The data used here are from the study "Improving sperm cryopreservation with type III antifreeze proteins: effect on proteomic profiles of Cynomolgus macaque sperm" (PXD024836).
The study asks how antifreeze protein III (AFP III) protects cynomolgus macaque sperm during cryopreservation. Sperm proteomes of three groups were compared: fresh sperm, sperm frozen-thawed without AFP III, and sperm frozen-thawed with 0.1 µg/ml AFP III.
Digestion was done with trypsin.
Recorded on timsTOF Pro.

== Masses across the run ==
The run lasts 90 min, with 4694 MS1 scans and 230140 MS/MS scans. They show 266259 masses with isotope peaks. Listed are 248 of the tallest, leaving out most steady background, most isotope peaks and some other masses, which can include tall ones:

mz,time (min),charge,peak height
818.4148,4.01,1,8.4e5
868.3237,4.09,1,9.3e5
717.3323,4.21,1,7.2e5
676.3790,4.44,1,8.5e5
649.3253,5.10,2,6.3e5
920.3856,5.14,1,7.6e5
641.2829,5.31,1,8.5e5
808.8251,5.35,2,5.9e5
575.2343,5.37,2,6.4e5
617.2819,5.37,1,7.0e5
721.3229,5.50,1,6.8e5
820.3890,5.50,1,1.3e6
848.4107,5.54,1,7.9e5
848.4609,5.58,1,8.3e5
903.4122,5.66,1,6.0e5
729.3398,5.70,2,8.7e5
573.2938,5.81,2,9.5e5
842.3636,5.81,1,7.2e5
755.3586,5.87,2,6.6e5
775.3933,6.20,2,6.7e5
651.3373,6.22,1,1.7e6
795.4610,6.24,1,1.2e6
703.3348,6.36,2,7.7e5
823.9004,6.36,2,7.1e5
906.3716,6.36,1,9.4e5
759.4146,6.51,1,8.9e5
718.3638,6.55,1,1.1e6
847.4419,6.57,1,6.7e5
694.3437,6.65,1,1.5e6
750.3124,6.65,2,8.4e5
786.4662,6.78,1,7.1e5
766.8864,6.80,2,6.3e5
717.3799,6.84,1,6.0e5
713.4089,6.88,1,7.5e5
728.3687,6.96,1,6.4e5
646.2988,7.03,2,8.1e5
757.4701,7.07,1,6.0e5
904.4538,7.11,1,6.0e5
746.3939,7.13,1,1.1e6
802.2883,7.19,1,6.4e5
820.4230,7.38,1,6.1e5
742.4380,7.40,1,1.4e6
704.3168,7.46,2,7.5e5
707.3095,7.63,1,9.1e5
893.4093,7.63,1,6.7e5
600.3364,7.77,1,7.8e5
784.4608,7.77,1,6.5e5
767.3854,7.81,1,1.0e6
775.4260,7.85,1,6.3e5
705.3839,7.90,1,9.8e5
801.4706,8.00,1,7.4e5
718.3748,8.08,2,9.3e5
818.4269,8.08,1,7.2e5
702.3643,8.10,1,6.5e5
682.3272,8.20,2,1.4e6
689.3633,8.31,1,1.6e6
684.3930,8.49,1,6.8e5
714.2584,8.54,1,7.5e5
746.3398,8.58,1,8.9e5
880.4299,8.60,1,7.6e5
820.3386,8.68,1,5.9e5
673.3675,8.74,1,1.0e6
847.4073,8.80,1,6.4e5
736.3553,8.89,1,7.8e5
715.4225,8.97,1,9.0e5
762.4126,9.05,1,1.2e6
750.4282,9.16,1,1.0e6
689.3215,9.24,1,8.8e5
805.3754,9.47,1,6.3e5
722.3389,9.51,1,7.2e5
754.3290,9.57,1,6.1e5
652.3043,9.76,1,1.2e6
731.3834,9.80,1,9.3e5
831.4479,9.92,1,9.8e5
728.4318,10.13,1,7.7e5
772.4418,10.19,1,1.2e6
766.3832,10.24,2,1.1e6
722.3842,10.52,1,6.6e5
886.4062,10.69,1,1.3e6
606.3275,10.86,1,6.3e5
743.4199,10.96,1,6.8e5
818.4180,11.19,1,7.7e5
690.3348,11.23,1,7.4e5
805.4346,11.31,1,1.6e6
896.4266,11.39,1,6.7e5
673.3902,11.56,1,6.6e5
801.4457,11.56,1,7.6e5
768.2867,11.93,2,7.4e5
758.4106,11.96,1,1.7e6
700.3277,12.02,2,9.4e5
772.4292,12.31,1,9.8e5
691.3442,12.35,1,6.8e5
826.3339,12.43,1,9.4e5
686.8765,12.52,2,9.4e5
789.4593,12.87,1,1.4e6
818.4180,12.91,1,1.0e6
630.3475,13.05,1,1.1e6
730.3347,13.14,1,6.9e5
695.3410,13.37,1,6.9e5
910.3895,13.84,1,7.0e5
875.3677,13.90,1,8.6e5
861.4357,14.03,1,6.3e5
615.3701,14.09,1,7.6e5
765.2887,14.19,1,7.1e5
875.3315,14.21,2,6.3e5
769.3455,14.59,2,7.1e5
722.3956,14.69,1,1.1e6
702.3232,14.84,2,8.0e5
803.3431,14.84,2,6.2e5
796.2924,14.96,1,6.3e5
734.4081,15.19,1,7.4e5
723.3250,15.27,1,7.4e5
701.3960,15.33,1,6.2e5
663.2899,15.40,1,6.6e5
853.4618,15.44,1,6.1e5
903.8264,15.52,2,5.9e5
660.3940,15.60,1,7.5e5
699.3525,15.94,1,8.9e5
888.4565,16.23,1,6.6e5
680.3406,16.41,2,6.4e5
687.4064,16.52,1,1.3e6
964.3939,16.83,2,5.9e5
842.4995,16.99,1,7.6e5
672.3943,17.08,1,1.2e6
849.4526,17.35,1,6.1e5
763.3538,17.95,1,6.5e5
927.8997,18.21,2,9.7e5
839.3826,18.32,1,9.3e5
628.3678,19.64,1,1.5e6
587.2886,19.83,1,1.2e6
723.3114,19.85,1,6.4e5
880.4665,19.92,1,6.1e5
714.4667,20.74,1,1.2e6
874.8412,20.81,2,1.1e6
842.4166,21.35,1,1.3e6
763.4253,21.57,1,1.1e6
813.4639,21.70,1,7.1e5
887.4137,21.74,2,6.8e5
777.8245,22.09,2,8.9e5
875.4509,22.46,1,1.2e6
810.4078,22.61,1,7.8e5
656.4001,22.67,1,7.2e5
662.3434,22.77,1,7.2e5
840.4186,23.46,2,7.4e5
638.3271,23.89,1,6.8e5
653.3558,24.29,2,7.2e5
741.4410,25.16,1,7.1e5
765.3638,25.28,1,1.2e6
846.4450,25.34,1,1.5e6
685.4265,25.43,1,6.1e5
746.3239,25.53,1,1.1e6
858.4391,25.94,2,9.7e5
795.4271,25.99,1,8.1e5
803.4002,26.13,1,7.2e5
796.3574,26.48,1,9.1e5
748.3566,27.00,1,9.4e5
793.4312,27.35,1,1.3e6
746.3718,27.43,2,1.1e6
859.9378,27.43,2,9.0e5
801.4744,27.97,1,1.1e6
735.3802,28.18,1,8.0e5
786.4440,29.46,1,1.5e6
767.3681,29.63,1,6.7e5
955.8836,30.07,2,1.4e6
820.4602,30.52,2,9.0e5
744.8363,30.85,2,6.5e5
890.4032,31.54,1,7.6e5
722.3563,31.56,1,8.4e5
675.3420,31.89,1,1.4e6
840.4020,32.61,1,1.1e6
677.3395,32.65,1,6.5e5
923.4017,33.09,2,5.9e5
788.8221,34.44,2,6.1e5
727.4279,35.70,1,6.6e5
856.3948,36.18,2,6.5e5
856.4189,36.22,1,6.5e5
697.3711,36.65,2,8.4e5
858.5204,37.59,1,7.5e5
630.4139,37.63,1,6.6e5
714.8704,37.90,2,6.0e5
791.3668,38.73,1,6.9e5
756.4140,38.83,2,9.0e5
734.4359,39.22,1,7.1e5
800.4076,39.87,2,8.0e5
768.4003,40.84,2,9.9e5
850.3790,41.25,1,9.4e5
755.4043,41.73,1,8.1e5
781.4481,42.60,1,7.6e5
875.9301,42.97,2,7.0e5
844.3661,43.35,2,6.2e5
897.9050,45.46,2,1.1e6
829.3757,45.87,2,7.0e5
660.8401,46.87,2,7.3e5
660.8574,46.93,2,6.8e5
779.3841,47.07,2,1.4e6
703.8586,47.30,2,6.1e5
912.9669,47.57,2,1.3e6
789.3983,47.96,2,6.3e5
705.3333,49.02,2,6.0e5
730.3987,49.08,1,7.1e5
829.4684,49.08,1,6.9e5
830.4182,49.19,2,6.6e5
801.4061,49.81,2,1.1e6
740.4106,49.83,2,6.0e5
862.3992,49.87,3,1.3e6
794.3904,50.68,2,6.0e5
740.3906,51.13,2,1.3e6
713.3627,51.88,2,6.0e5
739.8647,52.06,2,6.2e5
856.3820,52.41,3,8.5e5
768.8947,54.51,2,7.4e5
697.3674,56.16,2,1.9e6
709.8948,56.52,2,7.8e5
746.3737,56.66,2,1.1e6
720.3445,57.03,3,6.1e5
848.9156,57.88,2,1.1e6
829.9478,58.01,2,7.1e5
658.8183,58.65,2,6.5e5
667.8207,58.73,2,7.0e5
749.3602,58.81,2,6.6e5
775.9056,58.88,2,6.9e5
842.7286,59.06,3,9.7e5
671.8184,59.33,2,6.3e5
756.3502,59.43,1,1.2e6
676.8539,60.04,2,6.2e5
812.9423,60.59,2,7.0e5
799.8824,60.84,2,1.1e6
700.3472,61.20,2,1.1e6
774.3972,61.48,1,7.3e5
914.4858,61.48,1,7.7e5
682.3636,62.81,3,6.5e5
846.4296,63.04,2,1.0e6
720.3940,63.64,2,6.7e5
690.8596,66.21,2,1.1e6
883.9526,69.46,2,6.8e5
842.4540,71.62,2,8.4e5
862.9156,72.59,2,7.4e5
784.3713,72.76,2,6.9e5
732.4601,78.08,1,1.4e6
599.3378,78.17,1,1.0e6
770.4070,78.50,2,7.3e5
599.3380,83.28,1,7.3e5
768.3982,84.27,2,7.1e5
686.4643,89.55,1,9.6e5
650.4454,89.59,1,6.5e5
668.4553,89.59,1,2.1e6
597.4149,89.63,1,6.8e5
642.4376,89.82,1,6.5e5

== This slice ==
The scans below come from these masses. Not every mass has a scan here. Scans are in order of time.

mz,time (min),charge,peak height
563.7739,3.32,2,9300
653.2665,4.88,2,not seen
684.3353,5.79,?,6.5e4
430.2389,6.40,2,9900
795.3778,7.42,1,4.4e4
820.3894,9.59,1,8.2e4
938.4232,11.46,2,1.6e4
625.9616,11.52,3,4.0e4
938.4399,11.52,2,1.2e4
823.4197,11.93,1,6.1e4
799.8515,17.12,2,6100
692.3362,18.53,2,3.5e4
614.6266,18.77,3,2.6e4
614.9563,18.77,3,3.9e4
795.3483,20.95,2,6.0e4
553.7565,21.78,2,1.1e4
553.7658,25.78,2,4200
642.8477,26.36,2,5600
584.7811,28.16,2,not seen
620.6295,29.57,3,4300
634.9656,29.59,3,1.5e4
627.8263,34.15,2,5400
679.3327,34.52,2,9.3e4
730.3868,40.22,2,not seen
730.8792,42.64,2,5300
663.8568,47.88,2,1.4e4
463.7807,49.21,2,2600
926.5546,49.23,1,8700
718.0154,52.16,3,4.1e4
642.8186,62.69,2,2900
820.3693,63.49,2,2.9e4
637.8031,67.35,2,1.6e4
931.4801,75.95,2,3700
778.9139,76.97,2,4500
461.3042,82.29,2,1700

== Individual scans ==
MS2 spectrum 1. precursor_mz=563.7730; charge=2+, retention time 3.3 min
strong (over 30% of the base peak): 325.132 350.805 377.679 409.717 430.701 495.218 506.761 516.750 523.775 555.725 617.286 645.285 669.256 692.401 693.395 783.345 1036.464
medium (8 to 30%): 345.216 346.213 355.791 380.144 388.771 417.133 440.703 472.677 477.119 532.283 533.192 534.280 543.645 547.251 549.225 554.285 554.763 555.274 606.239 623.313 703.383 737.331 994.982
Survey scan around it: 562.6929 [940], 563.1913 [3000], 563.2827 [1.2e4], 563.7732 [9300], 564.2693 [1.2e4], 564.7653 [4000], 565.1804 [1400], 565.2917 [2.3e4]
Suggested sequence: HHC(+57.02)PHLPTK 85%
Labelled peaks: y3 345.216; p-17^2+ 555.274; b5 669.256; y6 692.401

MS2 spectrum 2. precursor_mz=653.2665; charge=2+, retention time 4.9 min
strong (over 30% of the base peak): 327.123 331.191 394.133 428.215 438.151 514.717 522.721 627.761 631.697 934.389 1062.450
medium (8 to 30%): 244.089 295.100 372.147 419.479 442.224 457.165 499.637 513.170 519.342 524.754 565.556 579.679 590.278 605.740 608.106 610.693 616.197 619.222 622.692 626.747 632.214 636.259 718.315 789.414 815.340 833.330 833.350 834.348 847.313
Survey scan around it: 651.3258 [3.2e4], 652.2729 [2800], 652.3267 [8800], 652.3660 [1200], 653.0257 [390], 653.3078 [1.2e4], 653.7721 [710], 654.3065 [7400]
Suggested sequence: DQQTDEEEPSK 99%
Labelled peaks: b2 244.089; y3 331.191; b3 372.147; y4-18 442.224; y9-18^2+ 522.721; y6 718.315; y7-18 815.340; y7 833.350; y8 934.389; y9 1062.450

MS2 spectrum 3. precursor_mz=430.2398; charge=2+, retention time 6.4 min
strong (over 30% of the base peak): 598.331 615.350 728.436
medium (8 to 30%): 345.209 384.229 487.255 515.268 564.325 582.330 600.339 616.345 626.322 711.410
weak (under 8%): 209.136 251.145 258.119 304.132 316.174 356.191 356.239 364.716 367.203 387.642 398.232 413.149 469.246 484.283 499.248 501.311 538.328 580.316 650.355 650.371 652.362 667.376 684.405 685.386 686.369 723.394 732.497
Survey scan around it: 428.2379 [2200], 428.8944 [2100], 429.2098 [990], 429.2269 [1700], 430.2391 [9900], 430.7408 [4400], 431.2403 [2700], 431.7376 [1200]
Suggested sequence: MLNRPTK 98%
Labelled peaks: y3 345.209; y6^2+ 364.716; internal-LNR 384.229; internal-NRPT 469.246; y4-17 484.283; y4 501.311; b4 515.268; y5-17 598.331; y5 615.350; y6-17 711.410; y6 728.436

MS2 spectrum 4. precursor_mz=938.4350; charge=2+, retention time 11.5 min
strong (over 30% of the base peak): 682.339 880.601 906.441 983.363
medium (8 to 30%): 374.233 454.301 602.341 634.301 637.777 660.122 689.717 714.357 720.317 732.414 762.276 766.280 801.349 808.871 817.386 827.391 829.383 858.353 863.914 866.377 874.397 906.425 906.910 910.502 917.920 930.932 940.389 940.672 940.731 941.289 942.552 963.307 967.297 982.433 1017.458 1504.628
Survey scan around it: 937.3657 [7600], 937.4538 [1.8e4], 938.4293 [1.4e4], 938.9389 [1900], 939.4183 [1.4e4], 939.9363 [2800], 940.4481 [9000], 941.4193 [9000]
Suggested sequence: AGDKPHM(+15.99)QTYEIDLNK 60%
Labelled peaks: y3 374.233; y5 602.341; b11^2+ 637.777; y6-17 714.357; b9 982.433

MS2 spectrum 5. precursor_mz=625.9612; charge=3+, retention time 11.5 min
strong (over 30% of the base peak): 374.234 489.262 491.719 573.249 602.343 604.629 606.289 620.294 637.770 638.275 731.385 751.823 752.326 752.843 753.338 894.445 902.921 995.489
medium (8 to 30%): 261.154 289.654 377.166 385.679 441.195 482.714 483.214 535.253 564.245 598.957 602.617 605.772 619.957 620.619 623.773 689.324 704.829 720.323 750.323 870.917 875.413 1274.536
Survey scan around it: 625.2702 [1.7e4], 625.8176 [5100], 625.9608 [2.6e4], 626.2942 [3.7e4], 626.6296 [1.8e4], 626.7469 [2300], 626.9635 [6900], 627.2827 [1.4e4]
Suggested sequence: AGDKPHM(+15.99)QTYEIDLNK 99%
Labelled peaks: y2 261.154; y3 374.234; b7^2+ 377.166; b8^2+ 441.195; b9-18^2+ 482.714; y4 489.262; b9^2+ 491.719; b10-18^2+ 564.245; b10^2+ 573.249; y5 602.343; p-64^3+ 604.629; b6 606.289; p-18^3+ 619.957; b11^2+ 637.770; b11^2+ 13C 638.275; b7-64 689.324; y6 731.385; b13^2+ 751.823; b13^2+ 13C 752.326; y12^2+ 752.843; y12^2+ 13C 753.338; y15-64^2+ 870.917; y7 894.445; y15^2+ 902.921; y8 995.489; b11 1274.536

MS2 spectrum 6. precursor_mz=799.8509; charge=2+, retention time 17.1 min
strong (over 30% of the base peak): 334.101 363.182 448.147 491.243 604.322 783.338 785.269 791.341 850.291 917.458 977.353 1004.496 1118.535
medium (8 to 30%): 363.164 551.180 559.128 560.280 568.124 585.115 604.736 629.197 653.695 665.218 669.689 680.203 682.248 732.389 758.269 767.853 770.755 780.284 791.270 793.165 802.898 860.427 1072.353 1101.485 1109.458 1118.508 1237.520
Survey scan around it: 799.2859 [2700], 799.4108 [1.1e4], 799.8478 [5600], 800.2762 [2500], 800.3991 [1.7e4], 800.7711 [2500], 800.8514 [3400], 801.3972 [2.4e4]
Suggested sequence: SMDFNSGQQIQSEK 99%
Labelled peaks: b3 334.101; y3 363.182; y4 491.243; y5 604.322; b6-17 665.218; b6 682.248; y6 732.389; p-17^2+ 791.341; b8-17 850.291; y7 860.427; y8 917.458; b9-18 977.353; y9 1004.496; y10 1118.535

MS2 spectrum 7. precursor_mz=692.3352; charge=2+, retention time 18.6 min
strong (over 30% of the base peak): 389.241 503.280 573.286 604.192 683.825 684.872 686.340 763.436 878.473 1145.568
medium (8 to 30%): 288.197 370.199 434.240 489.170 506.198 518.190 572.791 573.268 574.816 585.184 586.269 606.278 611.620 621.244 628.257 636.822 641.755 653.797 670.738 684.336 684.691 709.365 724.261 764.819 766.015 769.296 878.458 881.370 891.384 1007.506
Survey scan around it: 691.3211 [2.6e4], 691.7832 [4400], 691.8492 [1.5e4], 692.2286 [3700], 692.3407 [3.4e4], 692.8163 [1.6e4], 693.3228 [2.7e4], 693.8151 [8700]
Suggested sequence: Q(-17.03)QHEDFINTIR 25% / QQ(-17.03)HEDFINTIR 15%
Labelled peaks for the first candidate: y2 288.197; y3 389.241; b4-17 489.170; y4 503.280; b4 506.198; y9^2+ 572.791; b5-17 604.192; y10^2+ 636.822; p-17^2+ 683.825; y6 763.436; y7 878.473; b7 881.370; y8 1007.506

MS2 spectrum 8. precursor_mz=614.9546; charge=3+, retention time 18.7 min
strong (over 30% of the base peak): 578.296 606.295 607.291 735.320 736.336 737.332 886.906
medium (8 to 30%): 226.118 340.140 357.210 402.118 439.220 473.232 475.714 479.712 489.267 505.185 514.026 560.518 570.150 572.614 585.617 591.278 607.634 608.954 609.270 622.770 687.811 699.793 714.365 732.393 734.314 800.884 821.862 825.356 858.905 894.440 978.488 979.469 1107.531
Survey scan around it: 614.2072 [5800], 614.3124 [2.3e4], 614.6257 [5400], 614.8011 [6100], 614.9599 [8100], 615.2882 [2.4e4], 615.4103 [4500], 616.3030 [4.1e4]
Suggested sequence: no reliable match

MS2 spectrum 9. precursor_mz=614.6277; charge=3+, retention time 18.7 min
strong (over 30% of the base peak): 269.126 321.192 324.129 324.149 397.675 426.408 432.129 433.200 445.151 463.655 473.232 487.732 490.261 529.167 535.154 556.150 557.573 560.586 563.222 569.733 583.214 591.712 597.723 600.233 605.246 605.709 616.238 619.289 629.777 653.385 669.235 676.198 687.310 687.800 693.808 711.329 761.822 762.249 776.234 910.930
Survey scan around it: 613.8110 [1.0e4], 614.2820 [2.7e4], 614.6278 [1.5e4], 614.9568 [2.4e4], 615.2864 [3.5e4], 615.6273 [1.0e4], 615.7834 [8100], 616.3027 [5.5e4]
Suggested sequence: unknown

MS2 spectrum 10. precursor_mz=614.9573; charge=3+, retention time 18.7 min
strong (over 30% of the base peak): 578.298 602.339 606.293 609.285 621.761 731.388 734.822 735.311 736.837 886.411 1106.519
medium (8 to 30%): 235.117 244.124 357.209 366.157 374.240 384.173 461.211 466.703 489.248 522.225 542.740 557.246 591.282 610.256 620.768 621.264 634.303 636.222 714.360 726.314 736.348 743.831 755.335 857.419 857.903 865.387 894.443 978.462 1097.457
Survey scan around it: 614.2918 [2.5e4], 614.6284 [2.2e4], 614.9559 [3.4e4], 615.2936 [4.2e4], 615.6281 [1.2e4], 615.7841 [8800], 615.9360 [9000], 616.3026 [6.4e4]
Suggested sequence: AGDKPHMQ(-17.03)TYEIDLNK 25%
Labelled peaks: internal-PH 235.117; y2-17 244.124; y3-17 357.209; internal-PHM 366.157; y3 374.240; b9-17^2+ 466.703; y8-18^2+ 489.248; a6 578.298; y5 602.339; b6 606.293; p-17^3+ 609.285; b11^2+ 621.264; y6-17 714.360; b13-18^2+ 726.314; y6 731.388; b13^2+ 735.311; y12^2+ 736.348; y14^2+ 857.903; y15^2+ 886.411; y7 894.443; y8-17 978.462; y9 1106.519

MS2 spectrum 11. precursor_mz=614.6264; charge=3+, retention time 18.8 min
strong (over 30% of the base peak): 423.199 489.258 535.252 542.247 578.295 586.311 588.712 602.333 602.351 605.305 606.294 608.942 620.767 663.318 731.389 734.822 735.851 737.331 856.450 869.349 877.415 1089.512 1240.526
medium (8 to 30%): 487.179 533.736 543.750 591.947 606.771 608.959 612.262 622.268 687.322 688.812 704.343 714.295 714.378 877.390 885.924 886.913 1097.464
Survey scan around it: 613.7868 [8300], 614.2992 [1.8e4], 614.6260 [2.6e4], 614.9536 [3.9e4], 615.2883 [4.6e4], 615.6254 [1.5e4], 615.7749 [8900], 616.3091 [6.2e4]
Relative to scan 5, this peptide measures about 34.00 Da lighter. The peaks in common include scan 5's b6, y4, y5 and y6. Shifted by that mass, divided by the ion's charge: that scan's b11 to 1240.526, b11^2+ to 620.767, b13^2+ to 734.822, y12^2+ to 735.851, y15^2+ to 885.924.
Suggested sequence: AGDKPHMQT(-18.01)YEIDLNK 85%
Labelled peaks: y4 489.258; a6 578.295; y5 602.351; b6 606.294; p-17^3+ 608.959; b11-17^2+ 612.262; b11^2+ 620.767; y11^2+ 687.322; y6 731.389; b13^2+ 734.822; y12^2+ 735.851; b7 737.331; y7-17 877.415; y15^2+ 885.924; b11 1240.526

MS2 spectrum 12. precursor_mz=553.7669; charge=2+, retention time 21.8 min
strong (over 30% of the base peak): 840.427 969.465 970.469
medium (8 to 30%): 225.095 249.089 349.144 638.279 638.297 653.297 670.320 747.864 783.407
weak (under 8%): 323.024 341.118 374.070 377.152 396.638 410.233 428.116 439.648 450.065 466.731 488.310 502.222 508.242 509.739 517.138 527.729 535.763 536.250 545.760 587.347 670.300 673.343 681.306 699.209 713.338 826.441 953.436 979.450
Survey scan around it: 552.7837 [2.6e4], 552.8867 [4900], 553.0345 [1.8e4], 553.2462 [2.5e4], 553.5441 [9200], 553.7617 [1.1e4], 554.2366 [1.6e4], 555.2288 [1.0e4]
Suggested sequence: HEGINSFFR 99%
Labelled peaks: internal-NSF 349.144; b6 638.297; y5-17 653.297; y5 670.320; y6 783.407; y7 840.427; y8 969.465; y8 13C 970.469

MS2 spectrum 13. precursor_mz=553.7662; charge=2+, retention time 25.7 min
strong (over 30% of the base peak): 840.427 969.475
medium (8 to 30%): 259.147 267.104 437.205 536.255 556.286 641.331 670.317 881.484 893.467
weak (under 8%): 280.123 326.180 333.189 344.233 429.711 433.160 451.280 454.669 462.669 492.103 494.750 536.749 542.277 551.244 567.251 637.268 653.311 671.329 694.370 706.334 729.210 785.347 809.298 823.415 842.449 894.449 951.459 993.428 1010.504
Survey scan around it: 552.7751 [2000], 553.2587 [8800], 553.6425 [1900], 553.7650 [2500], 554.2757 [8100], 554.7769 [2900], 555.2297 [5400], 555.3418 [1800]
The same precursor as scan 12, but 4 min later. The peaks in common include that scan's y5, y7 and y8.
Suggested sequence: HEGINSFFR 99%
Labelled peaks: b2 267.104; b4 437.205; b5 551.244; y4 556.286; y5-17 653.311; y5 670.317; b7 785.347; y7-17 823.415; y7 840.427; y8-18 951.459; y8 969.475

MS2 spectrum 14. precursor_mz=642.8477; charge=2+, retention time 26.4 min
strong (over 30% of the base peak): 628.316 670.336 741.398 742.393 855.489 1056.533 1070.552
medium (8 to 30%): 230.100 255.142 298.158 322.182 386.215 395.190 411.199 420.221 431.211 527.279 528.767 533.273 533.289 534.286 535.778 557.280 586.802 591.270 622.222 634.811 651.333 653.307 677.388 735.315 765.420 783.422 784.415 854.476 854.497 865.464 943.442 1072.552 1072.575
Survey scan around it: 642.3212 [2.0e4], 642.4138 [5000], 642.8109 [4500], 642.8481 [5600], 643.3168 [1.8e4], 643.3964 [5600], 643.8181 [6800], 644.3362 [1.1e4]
Suggested sequence: LTSELIAHIC(+57.02)K 99%
Labelled peaks: internal-IAH 322.182; y3 420.221; b4 431.211; y9^2+ 535.778; y4 557.280; y5 628.316; y6 741.398; y7 854.476; b8 865.464; y9 1070.552

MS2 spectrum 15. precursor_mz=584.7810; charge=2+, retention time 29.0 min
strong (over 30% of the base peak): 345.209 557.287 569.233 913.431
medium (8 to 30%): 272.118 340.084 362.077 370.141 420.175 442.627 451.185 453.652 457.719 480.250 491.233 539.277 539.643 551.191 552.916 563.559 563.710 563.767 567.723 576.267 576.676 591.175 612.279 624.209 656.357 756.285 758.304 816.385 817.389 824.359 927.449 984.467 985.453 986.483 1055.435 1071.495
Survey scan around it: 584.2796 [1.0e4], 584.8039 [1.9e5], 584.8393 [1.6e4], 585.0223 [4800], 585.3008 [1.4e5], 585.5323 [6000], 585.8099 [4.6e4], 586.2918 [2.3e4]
Suggested sequence: PSAPC(+57.02)VPDPTK 99%
Labelled peaks: y3 345.209; y5-18 539.277; y5 557.287; internal-PC(+57.02)VPD 569.233; p-17^2+ 576.267; b6 612.279; y6 656.357; y7 816.385; b8 824.359; y8 913.431; y9 984.467; y10 1071.495

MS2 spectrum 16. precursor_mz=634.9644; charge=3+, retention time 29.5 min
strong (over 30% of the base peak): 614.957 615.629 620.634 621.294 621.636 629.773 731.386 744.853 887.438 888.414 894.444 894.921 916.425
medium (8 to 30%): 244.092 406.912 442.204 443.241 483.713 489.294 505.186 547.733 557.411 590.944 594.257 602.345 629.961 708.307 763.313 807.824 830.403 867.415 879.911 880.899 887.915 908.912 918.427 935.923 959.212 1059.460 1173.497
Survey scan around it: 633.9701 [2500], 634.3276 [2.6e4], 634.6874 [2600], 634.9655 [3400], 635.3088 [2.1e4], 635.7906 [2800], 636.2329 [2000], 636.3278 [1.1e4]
Suggested sequence: AGDK(+43.01)PHMQTYEIDLNK 40%
Labelled peaks: b3 244.092; y5 602.345; y6 731.386; y12^2+ 744.853; b7-17 763.313; y13^2+ 830.403; y14^2+ 887.915; y14^2+ 13C 888.414; y7 894.444; y15^2+ 916.425

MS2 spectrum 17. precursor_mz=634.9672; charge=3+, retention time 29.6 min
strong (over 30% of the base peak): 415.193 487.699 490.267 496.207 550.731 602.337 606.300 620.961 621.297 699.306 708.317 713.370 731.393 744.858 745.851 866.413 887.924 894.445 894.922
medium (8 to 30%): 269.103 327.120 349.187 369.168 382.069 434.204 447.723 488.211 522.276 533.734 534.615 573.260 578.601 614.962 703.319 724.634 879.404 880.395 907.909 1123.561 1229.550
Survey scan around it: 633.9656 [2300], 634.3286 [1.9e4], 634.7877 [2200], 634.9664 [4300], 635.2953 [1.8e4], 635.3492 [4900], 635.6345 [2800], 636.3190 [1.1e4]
Suggested sequence: AGDK(+43.01)PHMQTYEIDLNK 35%
Labelled peaks: b4 415.193; b12-17^2+ 699.306; y6 731.393; y12^2+ 744.858; y14-17^2+ 879.404; y14^2+ 887.924; y9 1123.561

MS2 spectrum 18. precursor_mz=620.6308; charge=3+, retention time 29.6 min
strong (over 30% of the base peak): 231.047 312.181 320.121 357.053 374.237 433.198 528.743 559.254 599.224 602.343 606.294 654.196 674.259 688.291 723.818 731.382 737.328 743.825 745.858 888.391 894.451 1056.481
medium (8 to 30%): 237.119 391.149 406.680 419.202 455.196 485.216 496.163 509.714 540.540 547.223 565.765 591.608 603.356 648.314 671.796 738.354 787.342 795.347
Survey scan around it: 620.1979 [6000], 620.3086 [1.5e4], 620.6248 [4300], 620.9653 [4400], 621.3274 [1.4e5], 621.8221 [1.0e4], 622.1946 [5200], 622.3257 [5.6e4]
Against scan 5, the neutral mass is about 15.99 Da lighter. Shared peaks include that scan's b6, y3, y5, y6 and y7. Moved by the same mass, divided by the ion's charge: that scan's b8^2+ to 433.198, b13^2+ to 743.825.
Suggested sequence: AGDKPHMQTYEIDLNK 90%
Labelled peaks: y3 374.237; b8^2+ 433.198; y5 602.343; b6 606.294; y6 731.382; b7 737.328; b13^2+ 743.825; y7 894.451

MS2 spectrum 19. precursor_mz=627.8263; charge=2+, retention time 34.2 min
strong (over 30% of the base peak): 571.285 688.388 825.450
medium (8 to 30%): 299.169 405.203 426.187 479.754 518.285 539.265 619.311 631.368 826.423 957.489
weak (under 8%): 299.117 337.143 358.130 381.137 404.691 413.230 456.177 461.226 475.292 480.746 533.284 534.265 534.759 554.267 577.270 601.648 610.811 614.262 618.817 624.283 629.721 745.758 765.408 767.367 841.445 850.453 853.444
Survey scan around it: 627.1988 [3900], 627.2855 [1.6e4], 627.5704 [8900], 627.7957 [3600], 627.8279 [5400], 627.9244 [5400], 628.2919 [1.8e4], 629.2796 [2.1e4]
Suggested sequence: LGQMHGLLTER 99%
Labelled peaks: b3 299.169; y3 405.203; y7^2+ 413.230; y4 518.285; y9-17^2+ 534.265; y10^2+ 571.285; p-18^2+ 618.817; p-17^2+ 619.311; b6 624.283; y5 631.368; y6 688.388; y7 825.450; b8 850.453

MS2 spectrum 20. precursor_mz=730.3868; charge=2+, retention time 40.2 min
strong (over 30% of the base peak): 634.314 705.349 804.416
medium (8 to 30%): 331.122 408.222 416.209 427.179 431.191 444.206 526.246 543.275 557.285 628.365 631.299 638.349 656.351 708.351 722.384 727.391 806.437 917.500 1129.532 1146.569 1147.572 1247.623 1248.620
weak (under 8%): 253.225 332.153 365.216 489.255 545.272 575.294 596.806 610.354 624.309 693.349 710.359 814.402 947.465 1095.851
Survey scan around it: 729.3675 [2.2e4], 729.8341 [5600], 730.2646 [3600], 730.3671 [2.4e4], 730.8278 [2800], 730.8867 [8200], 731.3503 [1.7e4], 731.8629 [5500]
Suggested sequence: VLTNDIVAPENFK 99%
Labelled peaks: internal-TND 331.122; y3 408.222; internal-LTND 444.206; b5-17 526.246; b5 543.275; y11^2+ 624.309; a6 628.365; y5 634.314; b6-18 638.349; b6 656.351; y6 705.349; y7 804.416; y8 917.500; y10-17 1129.532; y10 1146.569; y10 13C 1147.572; y11 1247.623; y11 13C 1248.620

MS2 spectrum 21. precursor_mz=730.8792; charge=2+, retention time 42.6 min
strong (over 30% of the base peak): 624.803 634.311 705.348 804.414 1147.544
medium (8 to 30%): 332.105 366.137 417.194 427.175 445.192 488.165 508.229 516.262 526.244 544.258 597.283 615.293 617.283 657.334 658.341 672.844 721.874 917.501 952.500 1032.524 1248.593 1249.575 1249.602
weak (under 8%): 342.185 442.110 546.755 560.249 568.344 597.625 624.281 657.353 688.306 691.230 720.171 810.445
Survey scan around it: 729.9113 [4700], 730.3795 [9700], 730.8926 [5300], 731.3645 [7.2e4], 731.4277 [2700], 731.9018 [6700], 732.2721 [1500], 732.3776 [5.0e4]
Relative to scan 20, this peptide measures about 0.98 Da heavier. The peaks in common include scan 20's y5, y6, y7 and y8. Moved by the same mass, divided by the ion's charge: that scan's b5 to 544.258, b6 to 657.334, y10 to 1147.544, y11 to 1248.593, y11^2+ to 624.803.
Suggested sequence: VLTN(+0.98)DIVAPENFK 99%
Labelled peaks: internal-TN(+0.98)D 332.105; a5 516.262; b5-18 526.244; b5 544.258; y5-17 617.283; y11^2+ 624.803; y5 634.311; b6 657.334; y6 705.348; p-18^2+ 721.874; y7 804.414; y8 917.501; y9 1032.524; y10 1147.544; y11 1248.593

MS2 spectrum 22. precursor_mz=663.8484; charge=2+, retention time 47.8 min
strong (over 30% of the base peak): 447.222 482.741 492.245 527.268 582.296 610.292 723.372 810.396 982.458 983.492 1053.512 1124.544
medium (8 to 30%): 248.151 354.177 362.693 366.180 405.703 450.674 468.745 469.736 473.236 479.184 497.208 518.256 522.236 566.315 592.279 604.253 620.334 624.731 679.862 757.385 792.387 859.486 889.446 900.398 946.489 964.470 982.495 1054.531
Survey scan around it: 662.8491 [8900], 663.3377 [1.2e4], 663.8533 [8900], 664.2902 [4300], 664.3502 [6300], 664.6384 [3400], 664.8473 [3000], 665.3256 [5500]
Suggested sequence: SHGNTLLSTAAAAL 99%
Labelled peaks: b8^2+ 405.703; b9-18^2+ 447.222; b10-18^2+ 482.741; b5 497.208; b11-18^2+ 518.256; b11^2+ 527.268; a6 582.296; b6-18 592.279; b6 610.292; y13^2+ 620.334; b7 723.372; b8-18 792.387; b8 810.396; b10-18 964.470; b10 982.495; b11 1053.512; b12 1124.544

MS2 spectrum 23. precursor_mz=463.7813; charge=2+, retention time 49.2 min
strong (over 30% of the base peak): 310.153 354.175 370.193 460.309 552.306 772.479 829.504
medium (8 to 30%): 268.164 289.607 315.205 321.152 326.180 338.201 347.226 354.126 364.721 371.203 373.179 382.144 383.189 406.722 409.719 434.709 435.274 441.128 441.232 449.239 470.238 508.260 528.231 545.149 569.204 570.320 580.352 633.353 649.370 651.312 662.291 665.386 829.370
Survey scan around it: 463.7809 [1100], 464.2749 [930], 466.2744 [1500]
Suggested sequence: PGAQILSIK 98%
Labelled peaks: a4 326.180; y3 347.226; b4 354.175; b5-18 449.239; y4 460.309; b7-18 649.370; y7 772.479; y8 829.504

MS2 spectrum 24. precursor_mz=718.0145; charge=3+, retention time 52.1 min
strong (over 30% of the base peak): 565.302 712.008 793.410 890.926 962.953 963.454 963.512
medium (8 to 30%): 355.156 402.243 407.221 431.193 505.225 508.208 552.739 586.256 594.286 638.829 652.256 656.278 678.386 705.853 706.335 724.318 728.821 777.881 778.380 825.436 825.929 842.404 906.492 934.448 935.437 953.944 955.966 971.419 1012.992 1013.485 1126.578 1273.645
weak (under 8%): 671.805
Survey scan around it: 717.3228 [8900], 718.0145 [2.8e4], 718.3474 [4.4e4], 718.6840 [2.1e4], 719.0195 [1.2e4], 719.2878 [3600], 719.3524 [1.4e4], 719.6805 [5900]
Suggested sequence: QVGSPESGHFYGLDLYGGLR 99%
Labelled peaks: b4-17 355.156; y4 402.243; b9-18^2+ 431.193; internal-PESGH 508.208; y5 565.302; b11-18^2+ 586.256; b13-17^2+ 671.805; y6 678.386; y12^2+ 705.853; p-18^3+ 712.008; b8-18 724.318; b14-18^2+ 728.821; y14^2+ 777.881; y14^2+ 13C 778.380; y7 793.410; y15^2+ 842.404; y16^2+ 890.926; y8 906.492; y17^2+ 934.448; y18-18^2+ 953.944; y18^2+ 962.953; y18^2+ 13C 963.454; y9 963.512; y10 1126.578; y11 1273.645

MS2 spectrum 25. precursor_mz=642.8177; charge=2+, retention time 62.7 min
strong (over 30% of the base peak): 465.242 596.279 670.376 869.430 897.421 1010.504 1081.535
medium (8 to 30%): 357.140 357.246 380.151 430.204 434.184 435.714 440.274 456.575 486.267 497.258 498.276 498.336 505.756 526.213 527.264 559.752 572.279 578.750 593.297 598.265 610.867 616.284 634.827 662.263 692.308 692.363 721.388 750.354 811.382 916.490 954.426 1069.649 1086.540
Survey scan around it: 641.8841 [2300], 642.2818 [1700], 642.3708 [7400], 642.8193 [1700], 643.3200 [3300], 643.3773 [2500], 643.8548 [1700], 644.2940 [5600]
Suggested sequence: DVLHMPGFLAGQ 99%
Labelled peaks: b4 465.242; internal-PGFLA 486.267; b9^2+ 505.756; y10-17^2+ 527.264; b5 596.279; b7 750.354; a8 869.430; b8 897.421; b9 1010.504; b10 1081.535

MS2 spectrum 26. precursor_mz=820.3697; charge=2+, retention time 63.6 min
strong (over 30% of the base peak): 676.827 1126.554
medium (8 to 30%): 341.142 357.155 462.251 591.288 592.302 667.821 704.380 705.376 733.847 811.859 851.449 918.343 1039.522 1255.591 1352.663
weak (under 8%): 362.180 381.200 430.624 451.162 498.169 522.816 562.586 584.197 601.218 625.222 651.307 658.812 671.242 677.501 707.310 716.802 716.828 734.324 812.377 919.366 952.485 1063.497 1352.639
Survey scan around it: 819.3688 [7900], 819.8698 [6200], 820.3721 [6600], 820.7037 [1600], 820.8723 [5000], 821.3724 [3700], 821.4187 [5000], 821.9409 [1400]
Suggested sequence: (+42.01)-MNPESSTFIEDSLK 99%
Labelled peaks: internal-NPE 341.142; a3 357.155; y4 462.251; b5-17 584.197; y5 591.288; b5 601.218; y12-18^2+ 667.821; b6-17 671.242; y12^2+ 676.827; y6 704.380; y13^2+ 733.847; p-17^2+ 811.859; y7 851.449; b8-18 918.343; b8-17 919.366; y8 952.485; y9 1039.522; y10 1126.554; y11 1255.591; y12 1352.663

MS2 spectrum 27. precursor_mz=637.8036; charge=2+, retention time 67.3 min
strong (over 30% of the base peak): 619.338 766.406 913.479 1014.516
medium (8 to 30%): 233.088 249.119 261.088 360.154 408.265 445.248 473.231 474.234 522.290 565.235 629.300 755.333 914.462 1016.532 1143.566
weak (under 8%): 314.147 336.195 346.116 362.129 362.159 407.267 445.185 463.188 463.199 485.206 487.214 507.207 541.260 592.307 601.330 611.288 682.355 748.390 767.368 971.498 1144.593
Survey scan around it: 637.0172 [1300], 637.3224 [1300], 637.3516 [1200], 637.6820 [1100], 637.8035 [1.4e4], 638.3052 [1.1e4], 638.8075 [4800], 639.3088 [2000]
Suggested sequence: METFFPDFIK 99%
Labelled peaks: internal-TF 249.119; b2 261.088; internal-FPD 360.154; b3 362.129; y3 407.267; y4 522.290; y5-18 601.330; y5 619.338; p-17^2+ 629.300; y6-18 748.390; y6 766.406; y7 913.479; y8 1014.516; y9 1143.566

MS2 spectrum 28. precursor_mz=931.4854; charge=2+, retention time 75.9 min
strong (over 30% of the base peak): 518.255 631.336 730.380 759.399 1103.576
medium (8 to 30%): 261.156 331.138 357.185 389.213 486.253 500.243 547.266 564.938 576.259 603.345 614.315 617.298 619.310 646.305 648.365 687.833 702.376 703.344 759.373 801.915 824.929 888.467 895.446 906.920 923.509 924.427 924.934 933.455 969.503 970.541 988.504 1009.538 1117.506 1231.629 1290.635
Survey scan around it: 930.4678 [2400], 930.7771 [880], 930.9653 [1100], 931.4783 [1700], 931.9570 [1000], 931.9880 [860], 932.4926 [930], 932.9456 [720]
Suggested sequence: LFQELQPLYLNLHAY 99%
Labelled peaks: b2 261.156; b3 389.213; b4-18 500.243; b4 518.255; a5 603.345; b5-17 614.315; y5 617.298; b5 631.336; y6 730.380; b6 759.399; y9 1103.576; y10 1231.629

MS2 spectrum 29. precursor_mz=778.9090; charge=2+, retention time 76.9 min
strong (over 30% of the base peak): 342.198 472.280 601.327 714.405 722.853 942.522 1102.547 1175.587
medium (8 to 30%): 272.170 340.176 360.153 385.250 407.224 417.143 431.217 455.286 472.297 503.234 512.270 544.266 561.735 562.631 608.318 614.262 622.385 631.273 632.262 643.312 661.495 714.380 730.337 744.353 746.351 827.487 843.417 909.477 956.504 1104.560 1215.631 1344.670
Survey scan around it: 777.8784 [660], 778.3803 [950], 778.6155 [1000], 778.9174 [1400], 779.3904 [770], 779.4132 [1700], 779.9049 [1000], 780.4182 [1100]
Suggested sequence: LVELC(+57.02)DLIESIPR 99%
Labelled peaks: y2 272.170; b3 342.198; y3 385.250; b4 455.286; y4 472.280; y5 601.327; y10^2+ 608.318; y6 714.405; b6 730.337; y7 827.487; b7 843.417; y8 942.522; b8 956.504; y9 1102.547; y10 1215.631; y11 1344.670

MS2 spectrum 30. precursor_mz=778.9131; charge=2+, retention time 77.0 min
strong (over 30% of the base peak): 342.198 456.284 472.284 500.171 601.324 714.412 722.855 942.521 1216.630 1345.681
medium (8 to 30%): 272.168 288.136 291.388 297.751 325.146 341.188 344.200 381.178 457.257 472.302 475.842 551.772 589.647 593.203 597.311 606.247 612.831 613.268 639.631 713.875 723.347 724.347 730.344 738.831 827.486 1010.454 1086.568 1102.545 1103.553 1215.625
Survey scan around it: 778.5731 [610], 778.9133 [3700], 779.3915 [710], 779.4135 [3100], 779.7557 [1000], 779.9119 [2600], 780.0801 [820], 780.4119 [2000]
Same precursor as scan 29 and at about the same time. Shared peaks include that scan's y2, y4, y5, y6, y7, y8, y9 and y10.
Suggested sequence: LVELC(+57.02)DLIESIPR 99%
Labelled peaks: y2 272.168; b3 342.198; y4 472.284; y9^2+ 551.772; b5-18 597.311; y5 601.324; y12-17^2+ 713.875; y6 714.412; b6 730.344; y7 827.486; y8 942.521; y9 1102.545; y9 13C 1103.553; y10 1215.625

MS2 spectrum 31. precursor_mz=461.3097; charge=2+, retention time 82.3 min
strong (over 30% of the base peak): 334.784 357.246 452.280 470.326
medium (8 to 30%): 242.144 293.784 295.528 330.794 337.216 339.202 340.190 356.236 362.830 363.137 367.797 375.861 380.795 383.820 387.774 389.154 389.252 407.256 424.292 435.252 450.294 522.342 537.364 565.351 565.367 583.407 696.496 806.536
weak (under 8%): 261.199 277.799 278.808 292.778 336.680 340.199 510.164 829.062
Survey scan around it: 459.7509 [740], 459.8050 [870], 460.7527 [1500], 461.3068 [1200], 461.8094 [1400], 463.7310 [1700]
Suggested sequence: PQLIIPIK 90%
Labelled peaks: b3 339.202; y3 357.246; b4-17 435.252; b4 452.280; y4 470.326; b5 565.367; y5 583.407; y6 696.496

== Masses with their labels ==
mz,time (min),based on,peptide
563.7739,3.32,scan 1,HHC(+57.02)PHLPTK
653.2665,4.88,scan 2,DQQTDEEEPSK
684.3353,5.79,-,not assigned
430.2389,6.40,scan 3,MLNRPTK
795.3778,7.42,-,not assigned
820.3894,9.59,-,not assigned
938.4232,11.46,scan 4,AGDKPHM(+15.99)QTYEIDLNK (uncertain)
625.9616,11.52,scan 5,AGDKPHM(+15.99)QTYEIDLNK
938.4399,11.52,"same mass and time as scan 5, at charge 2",AGDKPHM(+15.99)QTYEIDLNK
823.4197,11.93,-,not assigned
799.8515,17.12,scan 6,SMDFNSGQQIQSEK
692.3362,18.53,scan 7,Q(-17.03)QHEDFINTIR (only a guess)
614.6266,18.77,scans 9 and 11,AGDKPHMQT(-18.01)YEIDLNK
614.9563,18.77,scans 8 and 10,AGDKPHMQ(-17.03)TYEIDLNK (only a guess)
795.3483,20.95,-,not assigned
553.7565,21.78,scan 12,HEGINSFFR
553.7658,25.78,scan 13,HEGINSFFR
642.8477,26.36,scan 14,LTSELIAHIC(+57.02)K
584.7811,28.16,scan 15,PSAPC(+57.02)VPDPTK
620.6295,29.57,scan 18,AGDKPHMQTYEIDLNK
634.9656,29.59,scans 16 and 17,AGDK(+43.01)PHMQTYEIDLNK (only a guess)
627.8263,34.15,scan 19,LGQMHGLLTER
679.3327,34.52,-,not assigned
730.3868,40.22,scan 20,VLTNDIVAPENFK
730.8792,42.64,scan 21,VLTN(+0.98)DIVAPENFK
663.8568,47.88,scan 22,SHGNTLLSTAAAAL
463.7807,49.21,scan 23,PGAQILSIK
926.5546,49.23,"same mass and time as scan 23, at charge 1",PGAQILSIK
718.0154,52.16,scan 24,QVGSPESGHFYGLDLYGGLR
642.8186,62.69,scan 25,DVLHMPGFLAGQ
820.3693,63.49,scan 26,(+42.01)-MNPESSTFIEDSLK
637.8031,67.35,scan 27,METFFPDFIK
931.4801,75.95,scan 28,LFQELQPLYLNLHAY
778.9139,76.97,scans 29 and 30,LVELC(+57.02)DLIESIPR
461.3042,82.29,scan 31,PQLIIPIK